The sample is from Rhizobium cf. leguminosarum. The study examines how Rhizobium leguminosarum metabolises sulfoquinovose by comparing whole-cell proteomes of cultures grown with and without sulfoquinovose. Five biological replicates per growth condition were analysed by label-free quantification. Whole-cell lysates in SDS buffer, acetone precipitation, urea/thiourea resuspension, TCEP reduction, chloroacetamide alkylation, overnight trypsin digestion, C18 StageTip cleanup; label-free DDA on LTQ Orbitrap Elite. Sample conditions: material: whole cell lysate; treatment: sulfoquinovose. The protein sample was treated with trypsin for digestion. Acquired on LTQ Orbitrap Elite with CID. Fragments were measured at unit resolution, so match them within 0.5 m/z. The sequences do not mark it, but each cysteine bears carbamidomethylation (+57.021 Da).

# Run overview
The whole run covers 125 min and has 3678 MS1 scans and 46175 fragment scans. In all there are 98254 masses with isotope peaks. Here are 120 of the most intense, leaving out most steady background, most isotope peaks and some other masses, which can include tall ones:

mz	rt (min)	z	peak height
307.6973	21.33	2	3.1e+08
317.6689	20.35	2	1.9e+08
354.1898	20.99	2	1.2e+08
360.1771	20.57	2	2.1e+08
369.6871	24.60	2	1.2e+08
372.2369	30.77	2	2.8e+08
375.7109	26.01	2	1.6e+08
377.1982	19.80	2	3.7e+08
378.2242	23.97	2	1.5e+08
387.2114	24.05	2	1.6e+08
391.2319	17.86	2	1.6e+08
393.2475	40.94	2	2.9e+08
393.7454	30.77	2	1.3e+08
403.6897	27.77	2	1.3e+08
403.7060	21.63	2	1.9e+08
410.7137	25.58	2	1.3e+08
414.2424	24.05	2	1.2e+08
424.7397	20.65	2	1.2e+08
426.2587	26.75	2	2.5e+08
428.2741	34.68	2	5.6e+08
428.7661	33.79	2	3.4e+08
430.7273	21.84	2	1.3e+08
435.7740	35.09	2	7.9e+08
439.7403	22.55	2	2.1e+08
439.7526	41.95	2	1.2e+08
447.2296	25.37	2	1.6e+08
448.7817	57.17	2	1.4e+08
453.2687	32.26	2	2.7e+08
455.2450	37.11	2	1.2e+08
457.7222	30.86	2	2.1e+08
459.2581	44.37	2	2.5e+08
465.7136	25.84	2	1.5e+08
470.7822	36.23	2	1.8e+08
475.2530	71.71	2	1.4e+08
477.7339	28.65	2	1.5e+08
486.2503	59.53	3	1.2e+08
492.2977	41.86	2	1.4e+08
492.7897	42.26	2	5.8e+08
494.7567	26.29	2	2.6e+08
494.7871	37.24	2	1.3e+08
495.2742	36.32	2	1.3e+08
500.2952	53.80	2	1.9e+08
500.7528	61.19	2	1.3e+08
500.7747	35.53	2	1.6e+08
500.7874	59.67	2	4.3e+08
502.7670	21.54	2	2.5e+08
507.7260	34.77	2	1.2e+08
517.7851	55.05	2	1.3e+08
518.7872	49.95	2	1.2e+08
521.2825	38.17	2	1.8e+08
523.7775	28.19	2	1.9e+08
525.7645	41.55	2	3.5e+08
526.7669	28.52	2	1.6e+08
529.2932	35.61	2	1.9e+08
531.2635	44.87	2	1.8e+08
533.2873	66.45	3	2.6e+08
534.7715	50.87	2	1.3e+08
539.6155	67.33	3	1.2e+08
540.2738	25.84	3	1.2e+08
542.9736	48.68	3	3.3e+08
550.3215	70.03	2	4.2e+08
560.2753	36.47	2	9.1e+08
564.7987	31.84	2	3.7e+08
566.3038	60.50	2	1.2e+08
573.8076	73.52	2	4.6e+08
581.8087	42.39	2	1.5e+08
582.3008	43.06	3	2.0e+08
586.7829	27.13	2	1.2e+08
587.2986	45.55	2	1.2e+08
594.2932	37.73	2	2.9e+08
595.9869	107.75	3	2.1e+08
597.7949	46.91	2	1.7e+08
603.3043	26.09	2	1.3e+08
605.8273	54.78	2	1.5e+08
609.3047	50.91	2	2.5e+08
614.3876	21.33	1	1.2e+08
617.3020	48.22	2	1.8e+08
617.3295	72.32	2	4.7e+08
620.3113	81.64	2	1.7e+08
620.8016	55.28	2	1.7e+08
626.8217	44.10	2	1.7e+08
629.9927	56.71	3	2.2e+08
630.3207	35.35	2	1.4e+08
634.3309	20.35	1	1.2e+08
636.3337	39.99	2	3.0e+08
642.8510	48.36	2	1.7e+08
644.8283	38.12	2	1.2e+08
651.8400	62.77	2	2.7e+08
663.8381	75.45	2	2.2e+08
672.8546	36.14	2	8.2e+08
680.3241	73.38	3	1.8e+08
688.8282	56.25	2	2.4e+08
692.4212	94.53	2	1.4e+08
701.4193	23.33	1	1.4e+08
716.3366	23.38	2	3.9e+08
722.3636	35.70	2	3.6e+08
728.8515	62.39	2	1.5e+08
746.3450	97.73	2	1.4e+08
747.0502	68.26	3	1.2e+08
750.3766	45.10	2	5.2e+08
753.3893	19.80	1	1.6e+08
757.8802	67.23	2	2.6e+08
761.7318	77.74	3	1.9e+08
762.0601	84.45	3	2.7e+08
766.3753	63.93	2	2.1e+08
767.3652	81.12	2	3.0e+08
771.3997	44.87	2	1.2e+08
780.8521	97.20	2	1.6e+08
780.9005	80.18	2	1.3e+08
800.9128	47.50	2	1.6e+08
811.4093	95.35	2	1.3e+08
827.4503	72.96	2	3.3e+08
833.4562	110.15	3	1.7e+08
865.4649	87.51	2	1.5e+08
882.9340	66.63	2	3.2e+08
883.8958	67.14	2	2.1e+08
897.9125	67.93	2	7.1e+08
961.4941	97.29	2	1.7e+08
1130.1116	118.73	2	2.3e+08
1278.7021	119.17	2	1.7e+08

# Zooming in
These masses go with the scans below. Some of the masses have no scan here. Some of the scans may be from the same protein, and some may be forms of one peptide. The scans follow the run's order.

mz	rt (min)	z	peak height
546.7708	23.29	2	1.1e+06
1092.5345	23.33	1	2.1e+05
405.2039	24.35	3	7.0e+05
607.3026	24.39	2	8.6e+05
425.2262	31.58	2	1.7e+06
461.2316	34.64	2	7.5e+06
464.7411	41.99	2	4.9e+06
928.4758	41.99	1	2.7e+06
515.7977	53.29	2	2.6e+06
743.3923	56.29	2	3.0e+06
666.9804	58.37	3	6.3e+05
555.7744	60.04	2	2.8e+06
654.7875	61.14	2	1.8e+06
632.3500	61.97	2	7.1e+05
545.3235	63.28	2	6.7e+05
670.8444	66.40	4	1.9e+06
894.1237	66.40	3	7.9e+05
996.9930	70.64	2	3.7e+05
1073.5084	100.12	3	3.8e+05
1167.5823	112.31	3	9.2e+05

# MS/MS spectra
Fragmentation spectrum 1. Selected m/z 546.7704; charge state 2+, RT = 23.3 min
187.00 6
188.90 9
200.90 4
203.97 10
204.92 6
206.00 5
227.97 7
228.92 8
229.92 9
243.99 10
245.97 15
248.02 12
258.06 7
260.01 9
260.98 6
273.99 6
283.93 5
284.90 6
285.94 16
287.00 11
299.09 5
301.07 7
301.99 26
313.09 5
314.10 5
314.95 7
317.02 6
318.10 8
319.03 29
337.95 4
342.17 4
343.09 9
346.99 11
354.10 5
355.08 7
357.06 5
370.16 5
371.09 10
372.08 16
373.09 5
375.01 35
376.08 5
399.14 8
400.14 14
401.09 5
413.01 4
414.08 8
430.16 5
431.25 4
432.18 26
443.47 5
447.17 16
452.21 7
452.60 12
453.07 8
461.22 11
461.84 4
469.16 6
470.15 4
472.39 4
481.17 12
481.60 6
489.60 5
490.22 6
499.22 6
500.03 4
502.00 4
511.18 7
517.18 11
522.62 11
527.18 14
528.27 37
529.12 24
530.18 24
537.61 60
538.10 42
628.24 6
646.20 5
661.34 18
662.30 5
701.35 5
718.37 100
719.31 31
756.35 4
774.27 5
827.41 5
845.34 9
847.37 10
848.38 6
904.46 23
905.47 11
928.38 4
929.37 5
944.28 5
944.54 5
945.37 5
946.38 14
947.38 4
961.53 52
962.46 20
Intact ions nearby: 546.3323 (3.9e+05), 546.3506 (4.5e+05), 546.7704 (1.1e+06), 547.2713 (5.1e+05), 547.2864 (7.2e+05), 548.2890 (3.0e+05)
Peak identities:
m/z 188.90: b2
m/z 227.97: b3-H2O
m/z 245.97: b3
m/z 248.02: y2
m/z 319.03: y3
m/z 346.99: a4
m/z 357.06: b4-H2O
m/z 375.01: b4
m/z 376.08: b4 13C
m/z 414.08: b5-H2O
m/z 430.16: y4-NH3
m/z 432.18: b5
m/z 447.17: y4
m/z 452.60: y9++
m/z 481.17: y10++
m/z 527.18: b6-H2O
m/z 537.61: parent-H2O++
m/z 628.24: b7-H2O
m/z 646.20: b7
m/z 661.34: y6
m/z 662.30: y6 13C
m/z 701.35: y7-NH3
m/z 718.37: y7
m/z 719.31: y7 13C
m/z 756.35: b8-H2O
m/z 774.27: b8
m/z 827.41: b9-H2O
m/z 845.34: b9
m/z 847.37: y8
m/z 848.38: y8 13C
m/z 904.46: y9
m/z 905.47: y9 13C
m/z 928.38: b10-H2O
m/z 929.37: b10-NH3
m/z 946.38: b10
m/z 947.38: b10 13C
m/z 961.53: y10
m/z 962.46: y10 13C
Best match: MGGEGLTQATK (0.99)

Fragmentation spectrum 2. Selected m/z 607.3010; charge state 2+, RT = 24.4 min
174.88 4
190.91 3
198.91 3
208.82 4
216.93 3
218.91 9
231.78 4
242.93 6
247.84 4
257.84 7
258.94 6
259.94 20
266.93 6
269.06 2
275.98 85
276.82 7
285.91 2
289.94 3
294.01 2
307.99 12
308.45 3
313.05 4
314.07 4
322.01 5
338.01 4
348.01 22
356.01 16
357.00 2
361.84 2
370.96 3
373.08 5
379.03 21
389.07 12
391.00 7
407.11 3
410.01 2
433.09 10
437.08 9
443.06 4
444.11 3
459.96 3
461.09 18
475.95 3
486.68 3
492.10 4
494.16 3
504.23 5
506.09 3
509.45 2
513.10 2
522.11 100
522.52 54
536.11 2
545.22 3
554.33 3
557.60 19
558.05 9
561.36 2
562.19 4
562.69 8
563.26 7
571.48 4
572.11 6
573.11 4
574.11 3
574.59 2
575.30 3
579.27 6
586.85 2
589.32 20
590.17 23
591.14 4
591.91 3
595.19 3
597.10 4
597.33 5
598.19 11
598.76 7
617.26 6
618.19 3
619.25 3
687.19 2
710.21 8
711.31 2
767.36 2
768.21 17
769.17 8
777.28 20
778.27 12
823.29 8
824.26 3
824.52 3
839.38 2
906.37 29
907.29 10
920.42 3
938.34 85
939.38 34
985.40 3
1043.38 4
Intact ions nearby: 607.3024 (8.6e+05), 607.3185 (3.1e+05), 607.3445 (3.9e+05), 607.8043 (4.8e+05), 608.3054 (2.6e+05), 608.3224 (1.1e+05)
Peak identities:
m/z 275.98: y2
m/z 307.99: b3
m/z 373.08: y3-H2O
m/z 389.07: y6++
m/z 391.00: y3
m/z 437.08: b4
m/z 504.23: y4
m/z 522.11: y8++
m/z 557.60: y9++
m/z 597.10: b5
m/z 598.19: parent-H2O++
m/z 617.26: y5
m/z 710.21: b6
m/z 711.31: b6 13C
m/z 777.28: y6
m/z 778.27: y6 13C
m/z 823.29: b7
m/z 824.26: b7 13C
m/z 906.37: y7
m/z 907.29: y7 13C
m/z 920.42: b8-H2O
m/z 938.34: b8
m/z 939.38: b8 13C
m/z 1043.38: y8
Best match: VAHECIIDTR (0.99)

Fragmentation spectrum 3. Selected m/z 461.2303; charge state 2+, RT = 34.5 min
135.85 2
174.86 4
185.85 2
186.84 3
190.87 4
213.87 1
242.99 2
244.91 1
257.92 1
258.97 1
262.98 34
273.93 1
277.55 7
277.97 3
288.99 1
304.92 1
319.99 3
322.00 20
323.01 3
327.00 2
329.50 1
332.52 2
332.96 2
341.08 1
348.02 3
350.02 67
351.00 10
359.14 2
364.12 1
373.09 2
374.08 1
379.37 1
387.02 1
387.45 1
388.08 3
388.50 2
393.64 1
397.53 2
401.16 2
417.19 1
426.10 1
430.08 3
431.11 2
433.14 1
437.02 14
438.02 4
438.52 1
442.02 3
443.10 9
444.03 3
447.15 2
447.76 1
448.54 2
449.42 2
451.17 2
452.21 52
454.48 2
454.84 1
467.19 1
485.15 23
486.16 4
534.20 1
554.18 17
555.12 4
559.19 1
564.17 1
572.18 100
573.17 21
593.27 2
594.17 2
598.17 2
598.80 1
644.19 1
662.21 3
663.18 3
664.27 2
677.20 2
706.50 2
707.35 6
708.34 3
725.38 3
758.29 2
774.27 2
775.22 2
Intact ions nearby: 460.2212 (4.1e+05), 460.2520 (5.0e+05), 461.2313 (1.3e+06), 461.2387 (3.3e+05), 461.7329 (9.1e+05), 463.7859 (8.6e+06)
Peak identities:
m/z 174.86: y1
m/z 322.00: a2
m/z 350.02: b2
m/z 351.00: b2 13C
m/z 388.08: y3
m/z 437.02: b3
m/z 438.02: b3 13C
m/z 452.21: parent-H2O++
m/z 485.15: y4
m/z 486.16: y4 13C
m/z 554.18: y5-H2O
m/z 572.18: y5
m/z 573.17: y5 13C
Best match: YWSPVNR (0.75)

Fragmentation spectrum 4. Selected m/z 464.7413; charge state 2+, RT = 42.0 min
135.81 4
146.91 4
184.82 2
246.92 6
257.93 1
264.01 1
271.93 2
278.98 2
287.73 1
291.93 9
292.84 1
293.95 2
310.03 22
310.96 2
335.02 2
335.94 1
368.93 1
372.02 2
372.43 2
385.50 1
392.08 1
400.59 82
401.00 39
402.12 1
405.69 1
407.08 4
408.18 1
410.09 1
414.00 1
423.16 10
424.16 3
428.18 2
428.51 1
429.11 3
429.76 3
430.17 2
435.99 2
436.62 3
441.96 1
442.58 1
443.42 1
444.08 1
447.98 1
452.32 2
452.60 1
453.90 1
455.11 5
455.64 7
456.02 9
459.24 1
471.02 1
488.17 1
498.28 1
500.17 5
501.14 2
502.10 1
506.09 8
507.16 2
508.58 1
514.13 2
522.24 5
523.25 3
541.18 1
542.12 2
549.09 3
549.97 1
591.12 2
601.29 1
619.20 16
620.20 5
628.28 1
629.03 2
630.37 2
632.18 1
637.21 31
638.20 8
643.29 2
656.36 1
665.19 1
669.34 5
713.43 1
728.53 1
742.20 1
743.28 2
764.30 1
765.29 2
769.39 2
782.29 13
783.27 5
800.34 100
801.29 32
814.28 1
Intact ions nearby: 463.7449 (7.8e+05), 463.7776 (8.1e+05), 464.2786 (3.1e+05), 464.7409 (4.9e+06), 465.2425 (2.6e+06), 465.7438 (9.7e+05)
Peak identities:
m/z 146.91: y1
m/z 291.93: b3
m/z 310.03: y2
m/z 400.59: y6++
m/z 407.08: b4
m/z 408.18: b4 13C
m/z 423.16: y3
m/z 424.16: y3 13C
m/z 455.64: parent-H2O++
m/z 506.09: b5
m/z 507.16: b5 13C
m/z 522.24: y4
m/z 619.20: b6
m/z 637.21: y5
m/z 638.20: y5 13C
m/z 782.29: b7
m/z 800.34: y6
m/z 801.29: y6 13C
Best match: GAYDVLYK (0.99)

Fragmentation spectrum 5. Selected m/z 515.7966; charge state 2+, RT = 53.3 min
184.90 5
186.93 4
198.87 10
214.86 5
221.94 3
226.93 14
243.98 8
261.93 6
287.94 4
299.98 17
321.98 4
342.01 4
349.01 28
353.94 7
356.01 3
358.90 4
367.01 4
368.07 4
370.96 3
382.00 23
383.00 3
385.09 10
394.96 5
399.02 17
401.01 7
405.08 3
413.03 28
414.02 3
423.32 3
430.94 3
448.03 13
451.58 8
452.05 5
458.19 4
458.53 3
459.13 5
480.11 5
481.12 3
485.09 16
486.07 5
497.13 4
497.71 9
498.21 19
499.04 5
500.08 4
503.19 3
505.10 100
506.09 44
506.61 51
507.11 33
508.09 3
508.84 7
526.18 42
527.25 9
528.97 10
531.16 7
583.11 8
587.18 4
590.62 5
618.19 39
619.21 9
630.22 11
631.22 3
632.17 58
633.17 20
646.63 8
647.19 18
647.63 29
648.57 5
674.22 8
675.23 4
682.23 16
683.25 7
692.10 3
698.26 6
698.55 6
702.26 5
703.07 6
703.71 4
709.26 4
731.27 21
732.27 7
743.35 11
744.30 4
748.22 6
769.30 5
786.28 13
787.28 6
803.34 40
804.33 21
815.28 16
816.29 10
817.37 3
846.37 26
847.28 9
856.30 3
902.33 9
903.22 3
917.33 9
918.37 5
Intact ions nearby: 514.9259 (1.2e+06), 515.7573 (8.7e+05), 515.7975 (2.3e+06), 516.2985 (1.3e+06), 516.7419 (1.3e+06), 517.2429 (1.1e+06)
Peak identities:
m/z 184.90: b2
m/z 261.93: y2
m/z 299.98: b3
m/z 349.01: y3
m/z 385.09: a4
m/z 413.03: b4
m/z 414.02: b4 13C
m/z 448.03: y4
m/z 498.21: a5
m/z 505.10: y5
m/z 506.09: y5 13C
m/z 506.61: parent-H2O++
m/z 526.18: b5
m/z 527.25: b5 13C
m/z 583.11: b6
m/z 618.19: y6
m/z 619.21: y6 13C
m/z 682.23: b7
m/z 683.25: b7 13C
m/z 731.27: y7
m/z 732.27: y7 13C
m/z 769.30: b8
m/z 846.37: y8
m/z 847.28: y8 13C
m/z 856.30: b9
m/z 917.33: y9
m/z 918.37: y9 13C
Best match: IADLLGVSSR (0.99)

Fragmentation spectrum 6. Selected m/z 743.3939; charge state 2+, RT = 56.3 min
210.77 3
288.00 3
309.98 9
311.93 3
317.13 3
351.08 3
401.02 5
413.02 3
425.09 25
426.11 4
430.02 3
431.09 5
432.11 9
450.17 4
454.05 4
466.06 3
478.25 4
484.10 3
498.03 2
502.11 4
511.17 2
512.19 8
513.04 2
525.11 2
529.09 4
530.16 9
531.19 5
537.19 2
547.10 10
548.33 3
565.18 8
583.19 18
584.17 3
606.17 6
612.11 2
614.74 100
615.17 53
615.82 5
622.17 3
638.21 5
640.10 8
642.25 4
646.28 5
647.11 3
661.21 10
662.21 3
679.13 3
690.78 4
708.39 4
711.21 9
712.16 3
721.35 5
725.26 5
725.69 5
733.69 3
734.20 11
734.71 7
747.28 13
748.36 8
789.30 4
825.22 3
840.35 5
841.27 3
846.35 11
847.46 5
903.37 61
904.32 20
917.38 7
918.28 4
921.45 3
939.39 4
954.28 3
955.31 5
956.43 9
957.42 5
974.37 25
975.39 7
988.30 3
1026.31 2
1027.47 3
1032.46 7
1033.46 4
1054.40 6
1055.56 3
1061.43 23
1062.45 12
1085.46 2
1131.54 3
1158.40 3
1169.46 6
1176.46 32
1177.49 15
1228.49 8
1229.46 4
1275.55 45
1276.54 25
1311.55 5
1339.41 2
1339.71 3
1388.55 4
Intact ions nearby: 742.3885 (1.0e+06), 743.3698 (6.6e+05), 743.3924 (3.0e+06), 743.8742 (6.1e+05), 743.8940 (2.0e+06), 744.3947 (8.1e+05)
Peak identities:
m/z 309.98: b3
m/z 317.13: y3
m/z 425.09: b4
m/z 426.11: b4 13C
m/z 432.11: y4
m/z 484.10: a5
m/z 512.19: b5
m/z 513.04: b5 13C
m/z 530.16: y5-NH3
m/z 547.10: y5
m/z 565.18: b6-H2O
m/z 583.19: b6
m/z 584.17: b6 13C
m/z 622.17: b7-H2O
m/z 640.10: b7
m/z 646.28: y6
m/z 647.11: y6 13C
m/z 711.21: a8
m/z 721.35: b8-H2O
m/z 734.20: parent-H2O++
m/z 747.28: y7
m/z 840.35: b9
m/z 841.27: b9 13C
m/z 846.35: y8
m/z 847.46: y8 13C
m/z 903.37: y9
m/z 904.32: y9 13C
m/z 921.45: b10-H2O
m/z 939.39: b10
m/z 956.43: y10-H2O
m/z 974.37: y10
m/z 975.39: y10 13C
m/z 1054.40: b11
m/z 1055.56: b11 13C
m/z 1061.43: y11
m/z 1062.45: y11 13C
m/z 1158.40: y12-H2O
m/z 1169.46: b12
m/z 1176.46: y12
m/z 1177.49: y12 13C
m/z 1275.55: y13
m/z 1276.54: y13 13C
m/z 1311.55: a14
m/z 1339.71: b14
m/z 1388.55: y14
Best match: PLVDSAGVTVDDVAK (0.99)

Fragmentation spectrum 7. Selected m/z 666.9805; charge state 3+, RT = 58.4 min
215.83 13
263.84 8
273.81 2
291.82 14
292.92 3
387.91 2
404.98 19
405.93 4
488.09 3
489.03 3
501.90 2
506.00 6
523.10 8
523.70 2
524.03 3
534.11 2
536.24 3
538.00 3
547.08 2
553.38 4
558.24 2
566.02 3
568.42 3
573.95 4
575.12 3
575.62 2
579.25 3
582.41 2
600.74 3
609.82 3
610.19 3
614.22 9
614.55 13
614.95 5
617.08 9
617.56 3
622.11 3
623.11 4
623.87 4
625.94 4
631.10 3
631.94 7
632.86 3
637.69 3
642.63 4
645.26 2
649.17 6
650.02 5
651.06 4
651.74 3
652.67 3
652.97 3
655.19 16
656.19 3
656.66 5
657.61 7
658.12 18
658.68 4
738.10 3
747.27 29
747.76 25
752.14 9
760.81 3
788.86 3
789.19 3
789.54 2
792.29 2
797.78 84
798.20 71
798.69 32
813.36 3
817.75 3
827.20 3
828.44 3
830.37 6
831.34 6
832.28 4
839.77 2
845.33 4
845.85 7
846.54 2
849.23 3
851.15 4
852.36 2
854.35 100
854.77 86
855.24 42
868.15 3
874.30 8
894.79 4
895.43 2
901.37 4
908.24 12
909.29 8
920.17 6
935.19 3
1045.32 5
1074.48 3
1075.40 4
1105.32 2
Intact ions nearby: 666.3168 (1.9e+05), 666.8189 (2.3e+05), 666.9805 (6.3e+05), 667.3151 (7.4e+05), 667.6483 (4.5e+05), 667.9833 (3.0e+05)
Peak identities:
m/z 263.84: a2
m/z 291.82: b2
m/z 404.98: b3
m/z 405.93: b3 13C
m/z 506.00: b4
m/z 617.08: y11++
m/z 747.27: y13++
m/z 752.14: y6
m/z 797.78: y14++
m/z 854.35: y15++
m/z 908.24: y8
m/z 909.29: y8 13C
m/z 1045.32: y9
Best match: CMITYPSTHGVFEETVK (0.99)

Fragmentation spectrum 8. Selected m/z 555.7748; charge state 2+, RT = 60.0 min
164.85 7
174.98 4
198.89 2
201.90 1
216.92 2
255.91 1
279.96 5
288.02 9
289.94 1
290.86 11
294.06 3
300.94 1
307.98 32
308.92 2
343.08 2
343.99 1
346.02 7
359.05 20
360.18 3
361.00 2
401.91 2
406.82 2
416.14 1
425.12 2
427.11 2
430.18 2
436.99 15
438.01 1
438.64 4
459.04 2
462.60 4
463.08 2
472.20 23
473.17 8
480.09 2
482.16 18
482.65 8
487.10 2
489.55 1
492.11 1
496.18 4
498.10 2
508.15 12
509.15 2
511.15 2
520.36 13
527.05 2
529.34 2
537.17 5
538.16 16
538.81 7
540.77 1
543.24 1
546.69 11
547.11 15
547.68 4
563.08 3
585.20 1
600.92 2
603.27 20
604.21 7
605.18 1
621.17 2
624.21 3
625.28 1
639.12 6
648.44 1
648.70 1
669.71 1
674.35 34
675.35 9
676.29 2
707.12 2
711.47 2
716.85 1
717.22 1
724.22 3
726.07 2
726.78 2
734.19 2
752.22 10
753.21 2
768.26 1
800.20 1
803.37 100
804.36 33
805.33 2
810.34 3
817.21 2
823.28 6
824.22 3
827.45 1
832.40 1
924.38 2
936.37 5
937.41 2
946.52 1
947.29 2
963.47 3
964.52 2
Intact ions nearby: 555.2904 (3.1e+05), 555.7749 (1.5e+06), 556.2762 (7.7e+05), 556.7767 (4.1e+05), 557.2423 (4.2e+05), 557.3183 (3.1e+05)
Peak identities:
m/z 174.98: y1
m/z 279.96: a2
m/z 288.02: y2
m/z 307.98: b2
m/z 359.05: y3
m/z 360.18: y3 13C
m/z 436.99: b3
m/z 438.01: b3 13C
m/z 472.20: y4
m/z 473.17: y4 13C
m/z 482.16: y8++
m/z 508.15: b4
m/z 509.15: b4 13C
m/z 546.69: parent-H2O++
m/z 603.27: y5
m/z 604.21: y5 13C
m/z 639.12: b5
m/z 674.35: y6
m/z 675.35: y6 13C
m/z 724.22: a6
m/z 752.22: b6
m/z 753.21: b6 13C
m/z 803.37: y7
m/z 804.36: y7 13C
m/z 823.28: b7
m/z 824.22: b7 13C
m/z 936.37: b8
m/z 937.41: b8 13C
m/z 963.47: y8
m/z 964.52: y8 13C
Best match: FCEAMLAIR (0.99)

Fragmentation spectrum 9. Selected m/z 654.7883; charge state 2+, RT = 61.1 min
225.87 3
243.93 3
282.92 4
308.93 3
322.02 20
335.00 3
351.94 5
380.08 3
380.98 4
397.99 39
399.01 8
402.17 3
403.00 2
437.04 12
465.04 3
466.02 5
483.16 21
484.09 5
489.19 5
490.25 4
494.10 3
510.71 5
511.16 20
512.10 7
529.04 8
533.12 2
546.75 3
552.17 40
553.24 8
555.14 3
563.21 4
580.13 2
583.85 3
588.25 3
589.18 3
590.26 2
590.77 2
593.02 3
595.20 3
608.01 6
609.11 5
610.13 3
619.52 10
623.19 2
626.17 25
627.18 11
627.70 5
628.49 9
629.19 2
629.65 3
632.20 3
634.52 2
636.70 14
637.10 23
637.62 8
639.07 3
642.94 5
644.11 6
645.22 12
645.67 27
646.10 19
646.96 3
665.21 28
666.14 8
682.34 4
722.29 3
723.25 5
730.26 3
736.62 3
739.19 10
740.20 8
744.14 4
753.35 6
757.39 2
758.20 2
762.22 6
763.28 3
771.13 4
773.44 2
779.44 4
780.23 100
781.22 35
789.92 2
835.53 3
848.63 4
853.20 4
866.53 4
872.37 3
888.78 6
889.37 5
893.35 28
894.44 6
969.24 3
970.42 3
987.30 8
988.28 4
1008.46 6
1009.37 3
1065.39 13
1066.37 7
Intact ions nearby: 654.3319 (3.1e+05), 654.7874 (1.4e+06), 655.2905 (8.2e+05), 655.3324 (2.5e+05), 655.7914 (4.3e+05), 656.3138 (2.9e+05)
Peak identities:
m/z 243.93: b2
m/z 282.92: b3-H2O
m/z 322.02: y2
m/z 397.99: b4-H2O
m/z 437.04: y3
m/z 511.16: b5-H2O
m/z 529.04: b5
m/z 552.17: y4
m/z 553.24: y4 13C
m/z 626.17: b6-H2O
m/z 627.18: b6-H2O 13C
m/z 644.11: b6
m/z 645.67: parent-H2O++
m/z 665.21: y5
m/z 666.14: y5 13C
m/z 739.19: b7-H2O
m/z 762.22: y6-H2O
m/z 780.23: y6
m/z 781.22: y6 13C
m/z 893.35: y7
m/z 894.44: y7 13C
m/z 969.24: b9-H2O
m/z 987.30: b9
m/z 988.28: b9 13C
m/z 1065.39: y9
m/z 1066.37: y9 13C
Best match: ENGDIDLDDFR (0.99)

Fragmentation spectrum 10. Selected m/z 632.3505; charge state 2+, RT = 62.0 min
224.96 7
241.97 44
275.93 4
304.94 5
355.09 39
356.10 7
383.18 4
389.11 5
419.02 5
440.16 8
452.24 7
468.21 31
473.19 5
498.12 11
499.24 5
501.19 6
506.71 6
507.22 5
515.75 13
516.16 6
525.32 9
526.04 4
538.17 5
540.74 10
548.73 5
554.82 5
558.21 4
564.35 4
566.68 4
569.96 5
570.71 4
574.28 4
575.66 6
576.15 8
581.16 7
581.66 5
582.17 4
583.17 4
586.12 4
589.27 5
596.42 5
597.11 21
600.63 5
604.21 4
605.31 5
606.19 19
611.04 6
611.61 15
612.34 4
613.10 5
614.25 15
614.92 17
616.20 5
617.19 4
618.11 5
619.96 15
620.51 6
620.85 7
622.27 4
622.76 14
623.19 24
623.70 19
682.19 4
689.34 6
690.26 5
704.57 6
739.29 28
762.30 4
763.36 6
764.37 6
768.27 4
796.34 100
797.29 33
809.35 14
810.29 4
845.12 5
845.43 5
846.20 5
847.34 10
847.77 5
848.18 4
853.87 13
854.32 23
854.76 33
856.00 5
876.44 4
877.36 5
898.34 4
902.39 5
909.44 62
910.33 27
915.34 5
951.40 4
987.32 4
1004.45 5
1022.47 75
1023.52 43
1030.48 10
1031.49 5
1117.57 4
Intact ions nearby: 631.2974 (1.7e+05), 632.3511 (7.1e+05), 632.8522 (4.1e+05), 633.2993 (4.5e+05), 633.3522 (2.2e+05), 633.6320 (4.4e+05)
Peak identities:
m/z 224.96: b2-NH3
m/z 241.97: b2
m/z 355.09: b3
m/z 356.10: b3 13C
m/z 440.16: a4
m/z 452.24: y4
m/z 468.21: b4
m/z 507.22: b5-H2O
m/z 525.32: b5
m/z 581.16: y5
m/z 623.19: parent-H2O++
m/z 682.19: y6
m/z 739.29: y7
m/z 796.34: y8
m/z 797.29: y8 13C
m/z 909.44: y9
m/z 910.33: y9 13C
m/z 1004.45: y10-H2O
m/z 1022.47: y10
m/z 1023.52: y10 13C
m/z 1030.48: b10
m/z 1031.49: b10 13C
m/z 1117.57: b11
Best match: LQILGGTEFASK (0.99)

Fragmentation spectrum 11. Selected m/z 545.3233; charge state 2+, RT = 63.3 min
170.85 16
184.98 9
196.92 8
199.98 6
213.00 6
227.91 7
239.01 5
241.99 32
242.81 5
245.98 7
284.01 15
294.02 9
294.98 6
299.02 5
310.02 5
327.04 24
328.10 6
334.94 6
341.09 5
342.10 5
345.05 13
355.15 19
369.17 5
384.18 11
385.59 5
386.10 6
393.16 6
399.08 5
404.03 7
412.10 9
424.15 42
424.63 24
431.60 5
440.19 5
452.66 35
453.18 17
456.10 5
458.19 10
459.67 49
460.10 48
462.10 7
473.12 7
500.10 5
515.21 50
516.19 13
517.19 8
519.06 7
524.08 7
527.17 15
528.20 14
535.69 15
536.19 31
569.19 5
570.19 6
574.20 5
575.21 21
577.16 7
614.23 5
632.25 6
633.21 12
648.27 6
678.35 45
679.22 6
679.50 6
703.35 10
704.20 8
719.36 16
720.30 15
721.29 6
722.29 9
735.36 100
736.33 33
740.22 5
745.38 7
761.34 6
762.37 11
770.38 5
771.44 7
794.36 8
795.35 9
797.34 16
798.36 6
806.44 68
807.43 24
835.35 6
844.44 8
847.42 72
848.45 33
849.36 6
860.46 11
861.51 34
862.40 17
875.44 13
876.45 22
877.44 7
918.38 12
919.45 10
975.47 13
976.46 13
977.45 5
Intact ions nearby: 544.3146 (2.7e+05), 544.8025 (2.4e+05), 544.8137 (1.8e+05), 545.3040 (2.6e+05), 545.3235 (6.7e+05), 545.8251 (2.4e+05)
Peak identities:
m/z 284.01: b3
m/z 327.04: y3-H2O or a4
m/z 345.05: y3
m/z 355.15: b4
m/z 384.18: a5
m/z 412.10: b5
m/z 440.19: y4-H2O
m/z 458.19: y4
m/z 460.10: y9++
m/z 515.21: y5
m/z 516.19: y5 13C
m/z 536.19: parent-H2O++
m/z 575.21: b6
m/z 614.23: b7-H2O
m/z 632.25: b7
m/z 678.35: y6
m/z 679.22: y6 13C
m/z 735.36: y7
m/z 736.33: y7 13C
m/z 745.38: b8
m/z 806.44: y8
m/z 807.43: y8 13C
m/z 844.44: b9
m/z 919.45: y9
m/z 976.46: y10
m/z 977.45: y10 13C
Best match: LGIAGYGLVAR (0.99)

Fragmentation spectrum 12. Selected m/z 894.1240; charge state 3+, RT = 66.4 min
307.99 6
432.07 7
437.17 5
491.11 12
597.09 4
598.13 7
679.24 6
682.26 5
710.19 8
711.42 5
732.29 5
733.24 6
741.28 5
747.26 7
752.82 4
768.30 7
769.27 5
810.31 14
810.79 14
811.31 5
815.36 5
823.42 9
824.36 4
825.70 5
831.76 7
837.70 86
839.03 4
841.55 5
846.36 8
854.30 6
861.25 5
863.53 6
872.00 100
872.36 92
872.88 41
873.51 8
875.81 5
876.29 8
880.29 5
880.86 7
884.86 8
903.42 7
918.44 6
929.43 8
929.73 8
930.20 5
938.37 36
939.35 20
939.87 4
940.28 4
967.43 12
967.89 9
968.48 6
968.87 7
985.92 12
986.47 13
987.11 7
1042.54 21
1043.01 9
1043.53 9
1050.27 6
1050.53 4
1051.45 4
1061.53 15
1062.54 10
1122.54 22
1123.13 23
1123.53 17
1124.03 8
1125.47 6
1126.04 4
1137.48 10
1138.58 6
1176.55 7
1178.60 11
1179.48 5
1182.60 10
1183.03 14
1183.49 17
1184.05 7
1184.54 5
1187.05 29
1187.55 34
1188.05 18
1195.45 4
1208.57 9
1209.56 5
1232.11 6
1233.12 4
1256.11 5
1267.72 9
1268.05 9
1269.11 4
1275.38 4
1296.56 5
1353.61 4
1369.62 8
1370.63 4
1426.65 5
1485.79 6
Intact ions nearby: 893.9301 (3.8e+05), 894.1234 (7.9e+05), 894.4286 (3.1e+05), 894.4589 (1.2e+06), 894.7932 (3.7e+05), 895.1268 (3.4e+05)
Compared with scan 6, the neutral mass is about 1194.58 Da heavier. Recurring here: scan 6's y7, y8, y9, y11 and y12.
Peak identities:
m/z 437.17: b4
m/z 710.19: b6
m/z 747.26: y7
m/z 810.79: b14++
m/z 823.42: b7
m/z 824.36: b7 13C
m/z 837.70: y23+++
m/z 846.36: y8
m/z 872.00: y17++
m/z 903.42: y9
m/z 929.73: y18++
m/z 938.37: b8
m/z 939.35: b8 13C
m/z 967.43: b18++
m/z 986.47: y19++
m/z 1042.54: y20++
m/z 1061.53: y11
m/z 1062.54: y11 13C
m/z 1122.54: y21++
m/z 1176.55: y12
m/z 1183.03: b22++
m/z 1187.55: y22++
m/z 1195.45: b10
m/z 1232.11: b23++
m/z 1268.05: b24++
m/z 1485.79: y15
Best match: VAHECIIDTRPLVDSAGVTVDDVAK (0.99)

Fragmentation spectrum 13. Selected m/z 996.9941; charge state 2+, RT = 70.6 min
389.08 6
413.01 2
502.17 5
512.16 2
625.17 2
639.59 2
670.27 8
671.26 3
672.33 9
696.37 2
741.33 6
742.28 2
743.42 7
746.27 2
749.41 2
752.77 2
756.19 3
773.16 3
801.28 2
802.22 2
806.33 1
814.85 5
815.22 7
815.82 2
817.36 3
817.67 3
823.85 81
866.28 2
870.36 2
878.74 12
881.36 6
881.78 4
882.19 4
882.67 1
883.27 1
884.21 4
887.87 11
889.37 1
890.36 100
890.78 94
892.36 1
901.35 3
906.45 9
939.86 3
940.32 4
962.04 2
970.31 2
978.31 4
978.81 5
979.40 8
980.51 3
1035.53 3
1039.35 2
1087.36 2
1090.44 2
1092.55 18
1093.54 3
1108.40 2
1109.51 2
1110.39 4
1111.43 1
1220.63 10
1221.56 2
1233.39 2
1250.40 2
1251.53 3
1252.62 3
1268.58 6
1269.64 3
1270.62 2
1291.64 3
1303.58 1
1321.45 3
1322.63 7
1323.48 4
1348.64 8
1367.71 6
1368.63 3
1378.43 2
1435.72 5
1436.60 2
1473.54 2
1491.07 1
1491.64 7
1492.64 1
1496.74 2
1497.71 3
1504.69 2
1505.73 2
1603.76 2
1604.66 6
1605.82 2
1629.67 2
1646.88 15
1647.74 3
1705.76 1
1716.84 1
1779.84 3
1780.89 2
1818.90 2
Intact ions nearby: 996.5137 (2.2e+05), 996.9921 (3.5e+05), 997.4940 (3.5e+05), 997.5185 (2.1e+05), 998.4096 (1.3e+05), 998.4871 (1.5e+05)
Peak identities:
m/z 389.08: y3
m/z 502.17: y4
m/z 672.33: y6
m/z 743.42: y7
m/z 756.19: b8-NH3
m/z 773.16: b8
m/z 823.85: y16++
m/z 878.74: y17-H2O++
m/z 884.21: b9-NH3
m/z 887.87: y17++
m/z 901.35: b9
m/z 906.45: y8
m/z 940.32: b10-H2O
m/z 1035.53: y9
m/z 1087.36: b11
m/z 1092.55: y10
m/z 1093.54: y10 13C
m/z 1220.63: y11
m/z 1221.56: y11 13C
m/z 1233.39: b12-NH3
m/z 1250.40: b12
m/z 1291.64: y12
m/z 1321.45: b13
m/z 1348.64: y13
m/z 1435.72: y14
m/z 1436.60: y14 13C
m/z 1473.54: b15-H2O
m/z 1491.64: b15
m/z 1492.64: b15 13C
m/z 1604.66: b16
m/z 1605.82: b16 13C
m/z 1629.67: y16-NH3
m/z 1646.88: y16
m/z 1647.74: y16 13C
m/z 1705.76: b17
Best match: SMQPNSGAQGEYAGLLTIR (0.99)

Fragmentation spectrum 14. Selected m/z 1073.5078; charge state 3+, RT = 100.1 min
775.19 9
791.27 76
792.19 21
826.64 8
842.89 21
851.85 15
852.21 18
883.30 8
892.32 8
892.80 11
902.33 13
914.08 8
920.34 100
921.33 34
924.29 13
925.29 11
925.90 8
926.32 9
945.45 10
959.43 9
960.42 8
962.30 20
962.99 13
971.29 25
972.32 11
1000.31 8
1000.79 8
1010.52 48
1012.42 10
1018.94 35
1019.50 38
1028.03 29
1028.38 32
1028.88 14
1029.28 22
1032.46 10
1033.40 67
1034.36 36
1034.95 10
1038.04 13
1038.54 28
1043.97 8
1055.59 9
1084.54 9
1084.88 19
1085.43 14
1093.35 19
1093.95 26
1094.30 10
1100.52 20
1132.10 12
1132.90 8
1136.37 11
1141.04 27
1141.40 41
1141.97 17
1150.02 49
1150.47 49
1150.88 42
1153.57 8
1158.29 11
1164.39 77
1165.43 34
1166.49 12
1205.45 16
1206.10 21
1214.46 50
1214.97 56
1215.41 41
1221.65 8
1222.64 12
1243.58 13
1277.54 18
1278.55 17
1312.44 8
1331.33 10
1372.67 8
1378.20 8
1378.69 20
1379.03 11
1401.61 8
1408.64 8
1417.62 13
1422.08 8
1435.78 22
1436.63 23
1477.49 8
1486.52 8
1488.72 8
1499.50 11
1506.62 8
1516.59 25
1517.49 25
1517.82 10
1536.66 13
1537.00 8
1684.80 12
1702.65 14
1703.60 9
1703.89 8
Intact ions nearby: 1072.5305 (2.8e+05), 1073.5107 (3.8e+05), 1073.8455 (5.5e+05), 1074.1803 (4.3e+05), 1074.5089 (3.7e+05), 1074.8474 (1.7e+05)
Peak identities:
m/z 791.27: y7
m/z 792.19: y7 13C
m/z 851.85: y16++
m/z 883.30: b16-H2O++
m/z 892.32: b16++
m/z 902.33: y8-H2O
m/z 920.34: y8
m/z 921.33: y8 13C
m/z 971.29: b18++
m/z 1018.94: b19-H2O++
m/z 1028.38: b19++
m/z 1033.40: y9
m/z 1034.36: y9 13C
m/z 1093.35: b20++
m/z 1150.02: b21++
m/z 1164.39: y10
m/z 1165.43: y10 13C
m/z 1214.97: b22++
m/z 1277.54: y11
m/z 1278.55: y11 13C
m/z 1378.20: b25++
m/z 1417.62: y13-H2O
m/z 1506.62: y14
m/z 1516.59: b13
m/z 1517.49: b13 13C
m/z 1536.66: b28++
Best match: LIDCGFHAPTMSWPVAGTLMIEPTESETK (0.99)

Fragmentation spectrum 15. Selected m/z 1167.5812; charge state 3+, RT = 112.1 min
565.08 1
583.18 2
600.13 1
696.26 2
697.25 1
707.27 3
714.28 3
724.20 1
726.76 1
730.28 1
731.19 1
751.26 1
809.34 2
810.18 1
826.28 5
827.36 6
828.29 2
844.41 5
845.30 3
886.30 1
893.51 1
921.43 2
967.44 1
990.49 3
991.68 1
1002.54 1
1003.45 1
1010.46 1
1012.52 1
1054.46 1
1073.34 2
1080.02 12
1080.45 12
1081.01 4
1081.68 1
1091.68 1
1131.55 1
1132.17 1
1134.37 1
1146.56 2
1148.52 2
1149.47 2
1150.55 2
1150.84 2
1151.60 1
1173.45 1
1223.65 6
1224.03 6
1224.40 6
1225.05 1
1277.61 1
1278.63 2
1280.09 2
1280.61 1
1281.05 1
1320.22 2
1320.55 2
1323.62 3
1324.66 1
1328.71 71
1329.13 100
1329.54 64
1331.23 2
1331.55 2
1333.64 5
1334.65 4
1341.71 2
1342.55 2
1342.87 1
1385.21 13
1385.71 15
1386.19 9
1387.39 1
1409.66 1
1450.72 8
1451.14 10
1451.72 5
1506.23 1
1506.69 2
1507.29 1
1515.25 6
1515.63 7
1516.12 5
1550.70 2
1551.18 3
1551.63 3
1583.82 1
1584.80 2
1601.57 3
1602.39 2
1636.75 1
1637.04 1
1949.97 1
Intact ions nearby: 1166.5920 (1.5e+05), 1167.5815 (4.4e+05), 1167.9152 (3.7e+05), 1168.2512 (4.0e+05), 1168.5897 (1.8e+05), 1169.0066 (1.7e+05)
Peak identities:
m/z 707.27: y6
m/z 714.28: b7-NH3
m/z 826.28: b8-H2O
m/z 827.36: b8-NH3
m/z 828.29: b8-NH3 13C
m/z 844.41: b8
m/z 845.30: b8 13C
m/z 990.49: y9
m/z 991.68: y9 13C
m/z 1080.45: y19++
m/z 1223.65: y21++
m/z 1280.09: y22++
m/z 1323.62: b12-H2O
m/z 1324.66: b12-H2O 13C
m/z 1329.13: y23++
m/z 1333.64: y12
m/z 1334.65: y12 13C
m/z 1385.21: y24++
m/z 1451.14: y25++
m/z 1515.63: y26++
m/z 1601.57: y28++
Best match: LNATAEMLPITWPEFSDIHPFVPADQALGYR via the M+1 peak (0.98)

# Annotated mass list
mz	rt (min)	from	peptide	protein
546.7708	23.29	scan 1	MGGEGLTQATK	gcvP
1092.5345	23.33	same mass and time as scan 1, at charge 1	MGGEGLTQATK	gcvP
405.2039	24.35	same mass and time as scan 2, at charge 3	VAHECIIDTR	gcvP
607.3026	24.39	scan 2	VAHECIIDTR	gcvP
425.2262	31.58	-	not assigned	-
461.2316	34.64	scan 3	YWSPVNR (uncertain)	gcvP, if the peptide is right
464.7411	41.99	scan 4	GAYDVLYK	gcvP
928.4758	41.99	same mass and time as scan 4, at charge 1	GAYDVLYK	gcvP
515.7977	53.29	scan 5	IADLLGVSSR	Co-chaperone DjlA N-terminal domain-containing protein (A0A4Q1TGA4)
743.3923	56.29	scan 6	PLVDSAGVTVDDVAK	gcvP
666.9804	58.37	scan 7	CMITYPSTHGVFEETVK	gcvP
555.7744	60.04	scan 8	FCEAMLAIR	gcvP
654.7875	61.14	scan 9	ENGDIDLDDFR	gcvP
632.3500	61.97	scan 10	LQILGGTEFASK	ABC transporter substrate-binding protein (A0A179BWU3)
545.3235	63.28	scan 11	LGIAGYGLVAR	ABC transporter substrate-binding protein (A0A179BWU3)
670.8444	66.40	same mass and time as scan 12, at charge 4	VAHECIIDTRPLVDSAGVTVDDVAK	gcvP
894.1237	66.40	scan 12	VAHECIIDTRPLVDSAGVTVDDVAK	gcvP
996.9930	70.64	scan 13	SMQPNSGAQGEYAGLLTIR	gcvP
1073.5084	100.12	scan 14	LIDCGFHAPTMSWPVAGTLMIEPTESETK	gcvP
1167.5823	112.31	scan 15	LNATAEMLPITWPEFSDIHPFVPADQALGYR via the M+1 peak	gcvP

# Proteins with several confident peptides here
- Scans 1, 2, 4, 6, 7, 8, 9, 12, 13, 14 and 15: 11 peptides of Glycine dehydrogenase (decarboxylating) (gcvP, B5ZQP8, Rhizobium leguminosarum). These scans cover residues 512-542, 562-580, 622-632, 645-661, 764-774, 789-796, 802-826, 828-856 and 862-870 of its 954 residues. Scan 3 may belong here too.
- Scans 10 and 11: 2 peptides of ABC transporter substrate-binding protein (A4U53_17230, A0A179BWU3, Rhizobium leguminosarum). These scans cover residues 134-145 and 224-234 of its 492 residues.